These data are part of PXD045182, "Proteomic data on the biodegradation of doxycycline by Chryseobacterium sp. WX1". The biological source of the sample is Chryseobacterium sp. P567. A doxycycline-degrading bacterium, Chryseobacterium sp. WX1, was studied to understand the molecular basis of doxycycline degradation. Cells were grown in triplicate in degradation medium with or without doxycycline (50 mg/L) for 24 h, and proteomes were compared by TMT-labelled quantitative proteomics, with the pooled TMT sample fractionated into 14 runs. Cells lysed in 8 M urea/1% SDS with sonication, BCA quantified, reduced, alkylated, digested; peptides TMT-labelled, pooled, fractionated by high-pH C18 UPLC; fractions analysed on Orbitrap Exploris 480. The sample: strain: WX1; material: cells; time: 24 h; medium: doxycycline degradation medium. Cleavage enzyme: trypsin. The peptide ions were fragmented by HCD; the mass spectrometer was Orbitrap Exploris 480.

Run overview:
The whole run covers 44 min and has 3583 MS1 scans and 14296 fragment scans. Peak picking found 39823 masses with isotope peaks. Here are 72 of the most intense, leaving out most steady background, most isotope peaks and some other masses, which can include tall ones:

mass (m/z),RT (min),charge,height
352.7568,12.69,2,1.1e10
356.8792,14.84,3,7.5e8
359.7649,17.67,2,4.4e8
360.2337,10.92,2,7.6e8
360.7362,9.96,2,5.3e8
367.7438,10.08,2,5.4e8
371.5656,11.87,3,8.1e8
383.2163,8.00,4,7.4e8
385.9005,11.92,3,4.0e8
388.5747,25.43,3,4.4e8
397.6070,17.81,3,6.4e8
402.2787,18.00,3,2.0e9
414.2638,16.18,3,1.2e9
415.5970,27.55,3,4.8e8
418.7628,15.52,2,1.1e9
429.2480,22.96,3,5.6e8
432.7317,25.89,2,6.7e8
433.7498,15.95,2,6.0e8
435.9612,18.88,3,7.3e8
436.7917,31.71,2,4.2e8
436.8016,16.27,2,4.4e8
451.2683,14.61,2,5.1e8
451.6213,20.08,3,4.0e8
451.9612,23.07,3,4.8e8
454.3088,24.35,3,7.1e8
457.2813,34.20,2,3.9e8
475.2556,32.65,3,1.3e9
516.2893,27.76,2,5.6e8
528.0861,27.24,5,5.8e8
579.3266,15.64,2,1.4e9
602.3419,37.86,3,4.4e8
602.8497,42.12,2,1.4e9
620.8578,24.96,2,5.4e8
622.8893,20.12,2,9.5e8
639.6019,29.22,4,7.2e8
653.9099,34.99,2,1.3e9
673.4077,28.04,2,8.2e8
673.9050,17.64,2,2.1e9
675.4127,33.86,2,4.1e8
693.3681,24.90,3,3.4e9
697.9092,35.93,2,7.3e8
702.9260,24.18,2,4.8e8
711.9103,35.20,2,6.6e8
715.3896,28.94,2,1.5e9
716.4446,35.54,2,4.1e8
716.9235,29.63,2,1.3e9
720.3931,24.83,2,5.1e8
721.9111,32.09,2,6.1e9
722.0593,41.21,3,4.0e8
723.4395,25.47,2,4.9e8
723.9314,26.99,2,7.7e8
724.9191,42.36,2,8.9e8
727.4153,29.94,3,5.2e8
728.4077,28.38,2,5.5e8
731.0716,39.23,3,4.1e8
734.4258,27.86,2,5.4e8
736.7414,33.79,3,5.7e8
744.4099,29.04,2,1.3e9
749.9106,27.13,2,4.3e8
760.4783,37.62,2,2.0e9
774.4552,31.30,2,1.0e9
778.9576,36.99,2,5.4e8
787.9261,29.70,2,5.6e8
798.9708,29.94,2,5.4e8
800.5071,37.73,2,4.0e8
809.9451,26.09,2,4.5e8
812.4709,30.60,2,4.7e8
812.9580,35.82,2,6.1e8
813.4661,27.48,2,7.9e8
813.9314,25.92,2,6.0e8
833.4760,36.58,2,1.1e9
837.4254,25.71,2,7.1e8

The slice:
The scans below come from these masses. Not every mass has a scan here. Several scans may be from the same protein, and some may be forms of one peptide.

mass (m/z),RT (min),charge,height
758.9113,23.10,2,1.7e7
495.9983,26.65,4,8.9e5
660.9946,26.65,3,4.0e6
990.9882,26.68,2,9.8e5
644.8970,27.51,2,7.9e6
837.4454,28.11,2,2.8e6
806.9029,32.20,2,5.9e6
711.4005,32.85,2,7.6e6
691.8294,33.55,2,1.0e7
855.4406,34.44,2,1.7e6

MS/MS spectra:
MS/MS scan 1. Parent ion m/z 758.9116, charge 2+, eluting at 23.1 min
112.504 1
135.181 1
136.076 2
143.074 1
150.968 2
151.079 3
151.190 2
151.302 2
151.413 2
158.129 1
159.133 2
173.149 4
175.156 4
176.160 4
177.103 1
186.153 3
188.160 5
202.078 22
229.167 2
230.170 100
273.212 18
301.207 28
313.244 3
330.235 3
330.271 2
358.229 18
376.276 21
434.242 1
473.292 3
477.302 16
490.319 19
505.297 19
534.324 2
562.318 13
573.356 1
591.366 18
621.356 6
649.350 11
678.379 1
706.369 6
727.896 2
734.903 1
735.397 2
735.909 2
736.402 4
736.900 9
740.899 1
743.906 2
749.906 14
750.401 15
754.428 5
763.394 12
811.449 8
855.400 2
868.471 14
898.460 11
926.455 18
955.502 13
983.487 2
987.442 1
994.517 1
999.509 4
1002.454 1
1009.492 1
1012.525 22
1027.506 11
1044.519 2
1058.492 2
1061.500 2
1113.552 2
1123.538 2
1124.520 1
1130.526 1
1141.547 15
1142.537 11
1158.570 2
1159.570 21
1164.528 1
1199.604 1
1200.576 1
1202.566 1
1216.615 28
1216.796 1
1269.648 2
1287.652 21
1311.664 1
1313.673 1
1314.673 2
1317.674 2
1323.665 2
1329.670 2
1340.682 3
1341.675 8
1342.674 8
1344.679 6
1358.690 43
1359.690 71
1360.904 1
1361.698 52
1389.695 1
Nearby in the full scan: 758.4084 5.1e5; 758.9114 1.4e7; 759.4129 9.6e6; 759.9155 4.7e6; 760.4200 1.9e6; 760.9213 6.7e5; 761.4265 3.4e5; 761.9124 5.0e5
Interpretation: (tmt)-AGFGSGGYTNK(tmt), 0.99
Source protein: Porin family protein (EU348_06480, A0A411DKF3, Chryseobacterium indologenes)
What each peak is: 376.276 -> y1, 490.319 -> y2, 591.366 -> y3, 754.428 -> y4, 811.449 -> y5, 868.471 -> y6, 955.502 -> y7, 1012.525 -> y8, 1216.615 -> y10, 301.207 -> b1, 358.229 -> b2, 505.297 -> b3, 562.318 -> b4, 649.350 -> b5, 706.369 -> b6, 763.394 -> b7, 926.455 -> b8, 1027.506 -> b9, 1141.547 -> b10, 473.292 -> y2-NH3, 573.356 -> y3-H2O, 994.517 -> y8-H2O, 1009.492 -> b9-H2O, 1123.538 -> b10-H2O, 1124.520 -> b10-NH3, 273.212 -> a1, 330.235 -> a2, 477.302 -> a3, 534.324 -> a4, 621.356 -> a5, 678.379 -> a6, 735.397 -> a7, 898.460 -> a8, 999.509 -> a9, 1113.552 -> a10, 749.906 -> precursor-H2O++, 750.401 -> precursor-NH3++, 136.076 -> imm(Y), 230.170 -> whole tag

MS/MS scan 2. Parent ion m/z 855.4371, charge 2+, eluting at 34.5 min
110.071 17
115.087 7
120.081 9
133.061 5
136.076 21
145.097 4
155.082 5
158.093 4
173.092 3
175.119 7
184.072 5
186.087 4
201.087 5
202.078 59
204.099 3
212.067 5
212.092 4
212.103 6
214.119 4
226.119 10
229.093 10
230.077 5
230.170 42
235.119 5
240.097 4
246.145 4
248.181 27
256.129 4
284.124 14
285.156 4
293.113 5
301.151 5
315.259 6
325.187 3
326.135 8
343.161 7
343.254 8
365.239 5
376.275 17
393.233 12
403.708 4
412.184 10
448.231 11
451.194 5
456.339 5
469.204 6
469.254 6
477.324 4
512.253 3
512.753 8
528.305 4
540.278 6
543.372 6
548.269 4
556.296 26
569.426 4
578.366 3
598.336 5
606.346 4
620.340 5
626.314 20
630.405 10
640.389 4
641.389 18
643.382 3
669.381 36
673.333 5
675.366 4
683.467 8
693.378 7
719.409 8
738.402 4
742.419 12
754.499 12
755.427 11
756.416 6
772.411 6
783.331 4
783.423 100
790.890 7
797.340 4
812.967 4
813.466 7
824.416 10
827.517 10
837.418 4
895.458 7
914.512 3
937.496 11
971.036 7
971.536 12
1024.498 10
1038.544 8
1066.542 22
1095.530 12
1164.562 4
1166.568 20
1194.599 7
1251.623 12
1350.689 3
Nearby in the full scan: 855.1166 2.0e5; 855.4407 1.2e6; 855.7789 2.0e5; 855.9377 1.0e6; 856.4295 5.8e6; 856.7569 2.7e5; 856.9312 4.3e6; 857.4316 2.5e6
Interpretation: (tmt)-YYLNPGEQGVNNL, 0.99
Source protein: Porin family protein (EU348_06480, A0A411DKF3, Chryseobacterium indologenes)
What each peak is: 246.145 -> y2, 393.233 -> b1, 556.296 -> b2, 669.381 -> b3, 783.423 -> b4, 937.496 -> b6, 1066.542 -> b7, 1194.599 -> b8, 1251.623 -> b9, 1350.689 -> b10, 343.161 -> y3-NH3, 365.239 -> a1, 528.305 -> a2, 641.389 -> a3, 755.427 -> a4, 1038.544 -> a7, 284.124 -> int. PGE, 285.156 -> int. QGV, 325.187 -> int. LNP, 412.184 -> int. PGEQ, 469.204 -> int. PGEQG, 136.076 -> imm(Y), 230.170 -> whole tag

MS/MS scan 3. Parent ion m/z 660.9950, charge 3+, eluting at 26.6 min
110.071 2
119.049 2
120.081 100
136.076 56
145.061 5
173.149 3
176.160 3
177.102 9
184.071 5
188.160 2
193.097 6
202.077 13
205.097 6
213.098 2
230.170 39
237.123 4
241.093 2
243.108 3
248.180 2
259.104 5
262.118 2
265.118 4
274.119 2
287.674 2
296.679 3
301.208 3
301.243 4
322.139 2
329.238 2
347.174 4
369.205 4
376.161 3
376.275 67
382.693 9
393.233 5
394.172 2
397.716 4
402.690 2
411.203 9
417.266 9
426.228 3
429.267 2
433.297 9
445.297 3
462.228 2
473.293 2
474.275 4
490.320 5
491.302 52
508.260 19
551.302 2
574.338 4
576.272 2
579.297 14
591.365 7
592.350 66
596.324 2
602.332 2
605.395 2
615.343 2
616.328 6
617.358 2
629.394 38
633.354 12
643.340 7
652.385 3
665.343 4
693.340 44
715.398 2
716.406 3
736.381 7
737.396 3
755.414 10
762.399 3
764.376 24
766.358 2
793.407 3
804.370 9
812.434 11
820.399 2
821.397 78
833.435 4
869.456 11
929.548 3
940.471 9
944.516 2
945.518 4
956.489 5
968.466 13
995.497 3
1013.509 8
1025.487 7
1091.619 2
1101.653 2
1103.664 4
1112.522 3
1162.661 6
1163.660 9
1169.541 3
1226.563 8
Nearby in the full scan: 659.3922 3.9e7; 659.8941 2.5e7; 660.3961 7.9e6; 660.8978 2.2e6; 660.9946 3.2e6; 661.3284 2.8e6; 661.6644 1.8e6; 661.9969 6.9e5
Interpretation: (tmt)-YDANAGFGSGGYTN(deam)K(tmt), 0.99
Source protein: Porin family protein (EU348_06480, A0A411DKF3, Chryseobacterium indologenes)
What each peak is: 376.275 -> y1, 491.302 -> y2, 592.350 -> y3, 296.679 -> y3++, 755.414 -> y4, 812.434 -> y5, 869.456 -> y6, 956.489 -> y7, 1013.509 -> y8, 393.233 -> b1, 508.260 -> b2, 579.297 -> b3, 693.340 -> b4, 764.376 -> b5, 821.397 -> b6, 968.466 -> b7, 1025.487 -> b8, 1112.522 -> b9, 1169.541 -> b10, 1226.563 -> b11, 473.293 -> y2-H2O, 474.275 -> y2-NH3, 574.338 -> y3-H2O, 287.674 -> y3-H2O++, 737.396 -> y4-H2O, 369.205 -> y4-H2O++, 397.716 -> y5-H2O++, 426.228 -> y6-H2O++, 995.497 -> y8-H2O, 804.370 -> b6-NH3, 551.302 -> a3, 665.343 -> a4, 736.381 -> a5, 793.407 -> a6, 940.471 -> a7, 145.061 -> int. GS, 177.102 -> int. GF-CO, 205.097 -> int. GF, 237.123 -> int. YT-CO, 243.108 -> int. NAG, 259.104 -> int. GSGG, 262.118 -> int. GFG, 265.118 -> int. YT, 322.139 -> int. GYT, 120.081 -> imm(F), 136.076 -> imm(Y), 230.170 -> whole tag

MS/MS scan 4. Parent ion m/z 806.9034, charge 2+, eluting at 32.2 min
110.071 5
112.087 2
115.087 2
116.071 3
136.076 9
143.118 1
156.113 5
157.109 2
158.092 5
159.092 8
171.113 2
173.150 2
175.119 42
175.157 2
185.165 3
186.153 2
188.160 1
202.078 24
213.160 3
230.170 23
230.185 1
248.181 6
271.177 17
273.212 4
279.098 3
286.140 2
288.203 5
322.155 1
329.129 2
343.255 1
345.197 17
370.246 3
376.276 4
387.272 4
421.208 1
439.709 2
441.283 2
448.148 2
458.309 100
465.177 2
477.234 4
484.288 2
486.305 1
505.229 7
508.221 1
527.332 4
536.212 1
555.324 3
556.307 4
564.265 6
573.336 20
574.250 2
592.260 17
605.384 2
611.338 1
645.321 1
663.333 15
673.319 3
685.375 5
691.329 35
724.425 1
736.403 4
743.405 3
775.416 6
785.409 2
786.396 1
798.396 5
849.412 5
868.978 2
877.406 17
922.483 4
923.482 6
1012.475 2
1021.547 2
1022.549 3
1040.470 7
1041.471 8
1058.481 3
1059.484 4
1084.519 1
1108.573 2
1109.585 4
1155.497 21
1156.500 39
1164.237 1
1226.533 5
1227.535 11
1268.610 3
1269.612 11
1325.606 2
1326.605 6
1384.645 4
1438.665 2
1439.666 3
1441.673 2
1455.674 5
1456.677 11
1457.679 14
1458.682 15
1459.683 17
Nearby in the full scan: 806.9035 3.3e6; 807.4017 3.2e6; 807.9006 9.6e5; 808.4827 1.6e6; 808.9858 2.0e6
Interpretation: (tmt)-DC(cam)SVWYN(deam)AVIR, 0.99
Source protein: Gamma carbonic anhydrase family protein (EG352_11335, A0A1Z3W4E7, Chryseobacterium indologenes)
What each peak is: 175.119 -> y1, 288.203 -> y2, 387.272 -> y3, 458.309 -> y4, 573.336 -> y5, 736.403 -> y6, 922.483 -> y7, 1021.547 -> y8, 1108.573 -> y9, 1268.610 -> y10, 345.197 -> b1, 505.229 -> b2, 592.260 -> b3, 691.329 -> b4, 877.406 -> b5, 1040.470 -> b6, 1155.497 -> b7, 1226.533 -> b8, 1325.606 -> b9, 157.109 -> y1-H2O, 158.092 -> y1-NH3, 271.177 -> y2-NH3, 370.246 -> y3-NH3, 441.283 -> y4-NH3, 556.307 -> y5-NH3, 574.250 -> b3-H2O, 673.319 -> b4-H2O, 477.234 -> a2, 564.265 -> a3, 663.333 -> a4, 849.412 -> a5, 1012.475 -> a6, 798.396 -> precursor-NH3++, 143.118 -> int. AV-CO, 171.113 -> int. AV, 185.165 -> int. VI-CO, 213.160 -> int. VI, 279.098 -> int. YN(deam), 286.140 -> int. N(deam)AV, 465.177 -> int. WYN(deam), 536.212 -> int. WYN(deam)A, 112.087 -> imm(R-NH3), 136.076 -> imm(Y), 159.092 -> imm(W), 230.170 -> whole tag, 1041.471 -> b6 iso1

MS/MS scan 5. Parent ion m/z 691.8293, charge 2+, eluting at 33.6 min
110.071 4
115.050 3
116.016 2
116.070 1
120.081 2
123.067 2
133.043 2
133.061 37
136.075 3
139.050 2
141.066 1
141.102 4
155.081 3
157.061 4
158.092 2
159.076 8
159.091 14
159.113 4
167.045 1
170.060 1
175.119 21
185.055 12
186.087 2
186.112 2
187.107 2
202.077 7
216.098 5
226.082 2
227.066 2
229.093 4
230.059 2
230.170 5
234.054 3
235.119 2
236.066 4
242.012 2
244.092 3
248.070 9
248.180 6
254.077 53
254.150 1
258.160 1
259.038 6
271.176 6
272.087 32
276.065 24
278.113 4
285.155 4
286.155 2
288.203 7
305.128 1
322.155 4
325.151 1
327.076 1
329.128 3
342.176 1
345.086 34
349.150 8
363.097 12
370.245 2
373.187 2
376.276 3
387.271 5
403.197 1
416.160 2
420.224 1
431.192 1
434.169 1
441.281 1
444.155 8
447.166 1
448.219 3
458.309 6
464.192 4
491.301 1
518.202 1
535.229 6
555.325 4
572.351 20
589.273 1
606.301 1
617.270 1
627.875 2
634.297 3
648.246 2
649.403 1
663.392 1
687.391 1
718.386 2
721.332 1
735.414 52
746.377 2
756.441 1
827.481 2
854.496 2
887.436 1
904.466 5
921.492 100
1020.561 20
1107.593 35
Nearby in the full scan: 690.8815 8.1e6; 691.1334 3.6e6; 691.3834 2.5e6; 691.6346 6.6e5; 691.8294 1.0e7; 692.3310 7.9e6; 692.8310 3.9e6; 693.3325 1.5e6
Against scan 4, this peptide measures about 230.15 Da lighter. The peaks in common include scan 4's y1, y2, y3 and y4.
Interpretation: DC(cam)SVWYNAVIR, 0.99
Source protein: Gamma carbonic anhydrase family protein (EG352_11335, A0A1Z3W4E7, Chryseobacterium indologenes)
What each peak is: 175.119 -> y1, 288.203 -> y2, 387.271 -> y3, 458.309 -> y4, 572.351 -> y5, 735.414 -> y6, 921.492 -> y7, 1020.561 -> y8, 1107.593 -> y9, 276.065 -> b2, 363.097 -> b3, 648.246 -> b5, 158.092 -> y1-NH3, 271.176 -> y2-NH3, 370.245 -> y3-NH3, 441.281 -> y4-NH3, 555.325 -> y5-NH3, 718.386 -> y6-NH3, 904.466 -> y7-NH3, 345.086 -> b3-H2O, 444.155 -> b4-H2O, 248.070 -> a2, 159.113 -> int. SV-CO, 186.087 -> int. NA, 187.107 -> int. SV, 258.160 -> int. VW-CO, 278.113 -> int. YN, 285.155 -> int. NAV, 286.155 -> int. VW, 349.150 -> int. YNA, 373.187 -> int. SVW, 448.219 -> int. YNAV, 464.192 -> int. WYN, 535.229 -> int. WYNA, 133.043 -> imm(C(cam)), 136.075 -> imm(Y), 159.091 -> imm(W)

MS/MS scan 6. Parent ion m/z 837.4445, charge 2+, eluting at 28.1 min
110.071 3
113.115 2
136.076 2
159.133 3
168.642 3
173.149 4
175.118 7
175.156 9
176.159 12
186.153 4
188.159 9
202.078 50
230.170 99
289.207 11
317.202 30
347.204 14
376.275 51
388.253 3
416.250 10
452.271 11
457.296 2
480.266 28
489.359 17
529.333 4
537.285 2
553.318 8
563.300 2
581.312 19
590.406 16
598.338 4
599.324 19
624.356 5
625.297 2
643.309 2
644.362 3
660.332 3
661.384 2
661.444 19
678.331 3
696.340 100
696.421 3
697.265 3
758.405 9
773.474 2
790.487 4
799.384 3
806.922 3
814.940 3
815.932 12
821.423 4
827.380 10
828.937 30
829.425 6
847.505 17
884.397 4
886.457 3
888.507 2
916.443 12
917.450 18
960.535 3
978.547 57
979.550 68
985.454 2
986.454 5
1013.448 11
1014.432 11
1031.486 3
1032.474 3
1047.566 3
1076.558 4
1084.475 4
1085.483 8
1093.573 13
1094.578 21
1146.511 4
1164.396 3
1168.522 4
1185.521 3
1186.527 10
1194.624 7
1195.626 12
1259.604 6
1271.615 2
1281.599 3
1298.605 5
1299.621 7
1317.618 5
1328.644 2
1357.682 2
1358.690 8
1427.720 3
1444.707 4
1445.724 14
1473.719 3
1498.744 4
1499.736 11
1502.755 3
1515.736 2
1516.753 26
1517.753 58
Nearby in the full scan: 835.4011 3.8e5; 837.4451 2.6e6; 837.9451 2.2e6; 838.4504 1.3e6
Interpretation: (tmt)-SYTN(deam)MGEATLK(tmt), 0.99
Source protein: Carboxypeptidase regulatory-like domain-containing protein (EU348_17620, A0A411DRC8, Chryseobacterium indologenes)
What each peak is: 376.275 -> y1, 489.359 -> y2, 590.406 -> y3, 661.444 -> y4, 790.487 -> y5, 847.505 -> y6, 978.547 -> y7, 1093.573 -> y8, 1194.624 -> y9, 1357.682 -> y10, 317.202 -> b1, 480.266 -> b2, 581.312 -> b3, 696.340 -> b4, 827.380 -> b5, 884.397 -> b6, 1013.448 -> b7, 1084.475 -> b8, 1185.521 -> b9, 1298.605 -> b10, 960.535 -> y7-H2O, 1076.558 -> y8-NH3, 563.300 -> b3-H2O, 678.331 -> b4-H2O, 289.207 -> a1, 452.271 -> a2, 553.318 -> a3, 799.384 -> a5, 985.454 -> a7, 828.937 -> precursor-NH3++, 136.076 -> imm(Y), 230.170 -> whole tag, 979.550 -> y7 iso1

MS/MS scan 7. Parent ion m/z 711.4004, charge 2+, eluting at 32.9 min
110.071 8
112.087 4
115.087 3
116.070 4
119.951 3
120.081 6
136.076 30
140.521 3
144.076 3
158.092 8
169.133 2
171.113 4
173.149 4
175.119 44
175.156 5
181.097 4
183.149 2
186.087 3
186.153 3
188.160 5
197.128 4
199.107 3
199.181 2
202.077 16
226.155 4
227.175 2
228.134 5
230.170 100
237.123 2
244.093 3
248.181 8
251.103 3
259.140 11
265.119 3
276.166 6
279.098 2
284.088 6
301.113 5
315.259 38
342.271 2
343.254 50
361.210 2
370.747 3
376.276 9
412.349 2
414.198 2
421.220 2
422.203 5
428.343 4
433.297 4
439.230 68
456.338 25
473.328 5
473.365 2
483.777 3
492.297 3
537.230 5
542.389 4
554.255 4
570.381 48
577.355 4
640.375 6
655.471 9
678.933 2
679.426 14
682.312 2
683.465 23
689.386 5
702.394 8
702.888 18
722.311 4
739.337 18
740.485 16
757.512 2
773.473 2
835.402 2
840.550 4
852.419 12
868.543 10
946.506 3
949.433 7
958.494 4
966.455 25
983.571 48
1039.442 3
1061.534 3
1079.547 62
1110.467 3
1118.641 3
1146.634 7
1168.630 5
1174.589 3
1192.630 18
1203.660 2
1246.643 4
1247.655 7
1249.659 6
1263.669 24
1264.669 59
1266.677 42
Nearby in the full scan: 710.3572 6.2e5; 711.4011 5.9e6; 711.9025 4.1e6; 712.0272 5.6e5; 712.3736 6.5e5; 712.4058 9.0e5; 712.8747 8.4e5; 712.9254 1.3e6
Interpretation: (tmt)-ILNIGQDYTR, 0.99
Source protein: DUF4919 domain-containing protein (EU348_18400, A0A411DRS1, Chryseobacterium indologenes)
What each peak is: 175.119 -> y1, 276.166 -> y2, 439.230 -> y3, 554.255 -> y4, 682.312 -> y5, 739.337 -> y6, 852.419 -> y7, 966.455 -> y8, 1079.547 -> y9, 343.254 -> b1, 456.338 -> b2, 570.381 -> b3, 683.465 -> b4, 740.485 -> b5, 868.543 -> b6, 983.571 -> b7, 1146.634 -> b8, 158.092 -> y1-NH3, 259.140 -> y2-NH3, 421.220 -> y3-H2O, 422.203 -> y3-NH3, 537.230 -> y4-NH3, 722.311 -> y6-NH3, 949.433 -> y8-NH3, 1061.534 -> y9-H2O, 315.259 -> a1, 428.343 -> a2, 542.389 -> a3, 655.471 -> a4, 840.550 -> a6, 1118.641 -> a8, 702.394 -> precursor-H2O++, 702.888 -> precursor-NH3++, 171.113 -> int. IG, 186.087 -> int. GQ, 228.134 -> int. LN, 237.123 -> int. YT-CO, 244.093 -> int. QD, 251.103 -> int. DY-CO, 265.119 -> int. YT, 279.098 -> int. DY, 301.113 -> int. GQD, 414.198 -> int. IGQD, 112.087 -> imm(R-NH3), 136.076 -> imm(Y), 230.170 -> whole tag

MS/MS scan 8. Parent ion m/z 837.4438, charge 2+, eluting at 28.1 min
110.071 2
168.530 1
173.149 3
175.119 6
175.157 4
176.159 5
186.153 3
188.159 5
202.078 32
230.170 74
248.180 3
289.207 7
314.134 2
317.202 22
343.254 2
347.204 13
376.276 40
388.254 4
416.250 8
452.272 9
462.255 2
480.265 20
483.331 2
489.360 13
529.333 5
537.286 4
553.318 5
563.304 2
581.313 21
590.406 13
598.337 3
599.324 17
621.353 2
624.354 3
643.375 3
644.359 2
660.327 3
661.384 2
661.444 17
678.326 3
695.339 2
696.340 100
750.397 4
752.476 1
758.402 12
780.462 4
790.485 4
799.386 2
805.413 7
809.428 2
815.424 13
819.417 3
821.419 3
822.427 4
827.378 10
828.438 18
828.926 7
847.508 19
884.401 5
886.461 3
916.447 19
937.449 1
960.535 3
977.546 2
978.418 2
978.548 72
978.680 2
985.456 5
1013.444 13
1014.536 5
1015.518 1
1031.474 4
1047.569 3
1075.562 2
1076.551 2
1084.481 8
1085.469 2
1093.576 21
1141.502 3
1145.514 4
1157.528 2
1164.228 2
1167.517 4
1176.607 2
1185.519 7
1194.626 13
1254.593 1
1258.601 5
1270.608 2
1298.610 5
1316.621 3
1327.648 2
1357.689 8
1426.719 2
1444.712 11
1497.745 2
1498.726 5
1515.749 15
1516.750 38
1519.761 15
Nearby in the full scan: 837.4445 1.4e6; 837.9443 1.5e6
The same precursor as scan 6 and at about the same time. Recurring here: scan 6's y3, y4, y5, y6, y7, y8, y9 and y10.
Interpretation: (tmt)-SYTN(deam)MGEATLK(tmt), 0.99
Source protein: Carboxypeptidase regulatory-like domain-containing protein (EU348_17620, A0A411DRC8, Chryseobacterium indologenes)
What each peak is: 376.276 -> y1, 489.360 -> y2, 590.406 -> y3, 661.444 -> y4, 790.485 -> y5, 847.508 -> y6, 978.548 -> y7, 1093.576 -> y8, 1194.626 -> y9, 1357.689 -> y10, 317.202 -> b1, 480.265 -> b2, 581.313 -> b3, 696.340 -> b4, 827.378 -> b5, 884.401 -> b6, 1013.444 -> b7, 1084.481 -> b8, 1185.519 -> b9, 1298.610 -> b10, 960.535 -> y7-H2O, 1075.562 -> y8-H2O, 1076.551 -> y8-NH3, 1176.607 -> y9-H2O, 462.255 -> b2-H2O, 563.304 -> b3-H2O, 678.326 -> b4-H2O, 1167.517 -> b9-H2O, 289.207 -> a1, 452.272 -> a2, 553.318 -> a3, 799.386 -> a5, 1157.528 -> a9, 828.438 -> precursor-H2O++, 828.926 -> precursor-NH3++, 230.170 -> whole tag

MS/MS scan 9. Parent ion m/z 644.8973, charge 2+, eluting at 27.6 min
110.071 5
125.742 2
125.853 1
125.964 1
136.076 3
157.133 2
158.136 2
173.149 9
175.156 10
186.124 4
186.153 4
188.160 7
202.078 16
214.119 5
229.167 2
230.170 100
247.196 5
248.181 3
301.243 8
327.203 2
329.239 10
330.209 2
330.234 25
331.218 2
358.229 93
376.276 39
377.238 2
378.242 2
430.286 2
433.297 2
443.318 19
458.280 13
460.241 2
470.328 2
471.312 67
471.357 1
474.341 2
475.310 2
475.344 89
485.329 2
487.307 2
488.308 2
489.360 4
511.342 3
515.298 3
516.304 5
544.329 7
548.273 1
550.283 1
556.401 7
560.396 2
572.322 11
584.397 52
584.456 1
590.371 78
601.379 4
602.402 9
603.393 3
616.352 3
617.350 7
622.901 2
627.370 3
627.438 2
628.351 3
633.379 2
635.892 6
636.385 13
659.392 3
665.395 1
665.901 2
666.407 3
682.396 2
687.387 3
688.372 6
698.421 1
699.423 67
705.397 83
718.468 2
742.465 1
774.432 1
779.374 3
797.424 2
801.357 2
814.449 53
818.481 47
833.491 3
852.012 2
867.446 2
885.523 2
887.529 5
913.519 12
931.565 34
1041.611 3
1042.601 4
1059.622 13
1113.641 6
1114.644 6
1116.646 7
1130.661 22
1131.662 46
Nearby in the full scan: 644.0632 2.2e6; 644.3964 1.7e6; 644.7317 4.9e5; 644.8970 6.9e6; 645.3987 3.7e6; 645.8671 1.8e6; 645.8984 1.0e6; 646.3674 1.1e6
Interpretation: (tmt)-QIIN(deam)DVK(tmt), 0.99
Source protein: Porin family protein (EU348_06480, A0A411DKF3, Chryseobacterium indologenes)
What each peak is: 376.276 -> y1, 475.344 -> y2, 590.371 -> y3, 705.397 -> y4, 818.481 -> y5, 931.565 -> y6, 358.229 -> b1, 471.312 -> b2, 584.397 -> b3, 699.423 -> b4, 814.449 -> b5, 913.519 -> b6, 687.387 -> y4-H2O, 688.372 -> y4-NH3, 682.396 -> b4-NH3, 797.424 -> b5-NH3, 330.234 -> a1, 443.318 -> a2, 556.401 -> a3, 885.523 -> a6, 635.892 -> precursor-H2O++, 636.385 -> precursor-NH3++, 230.170 -> whole tag

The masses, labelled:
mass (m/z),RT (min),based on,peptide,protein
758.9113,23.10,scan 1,(tmt)-AGFGSGGYTNK(tmt),Porin family protein (A0A411DKF3)
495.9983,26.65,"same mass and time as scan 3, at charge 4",(tmt)-YDANAGFGSGGYTN(deam)K(tmt),Porin family protein (A0A411DKF3)
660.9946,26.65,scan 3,(tmt)-YDANAGFGSGGYTN(deam)K(tmt),Porin family protein (A0A411DKF3)
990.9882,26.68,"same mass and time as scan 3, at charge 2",(tmt)-YDANAGFGSGGYTN(deam)K(tmt),Porin family protein (A0A411DKF3)
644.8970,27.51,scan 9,(tmt)-QIIN(deam)DVK(tmt),Porin family protein (A0A411DKF3)
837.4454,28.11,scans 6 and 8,(tmt)-SYTN(deam)MGEATLK(tmt),Carboxypeptidase regulatory-like domain-containing protein (A0A411DRC8)
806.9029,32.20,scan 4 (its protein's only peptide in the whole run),(tmt)-DC(cam)SVWYN(deam)AVIR,Gamma carbonic anhydrase family protein (A0A1Z3W4E7) (rests on one peptide)
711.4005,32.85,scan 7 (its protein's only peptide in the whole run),(tmt)-ILNIGQDYTR,DUF4919 domain-containing protein (A0A411DRS1) (rests on one peptide)
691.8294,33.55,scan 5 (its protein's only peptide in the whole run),DC(cam)SVWYNAVIR,Gamma carbonic anhydrase family protein (A0A1Z3W4E7) (rests on one peptide)
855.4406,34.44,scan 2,(tmt)-YYLNPGEQGVNNL,Porin family protein (A0A411DKF3)

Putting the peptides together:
- Scans 1, 2, 3 and 9: 4 peptides of Porin family protein (EU348_06480, A0A411DKF3, Chryseobacterium indologenes). These scans cover residues 93-105, 158-172 and 190-196 of its 196 residues.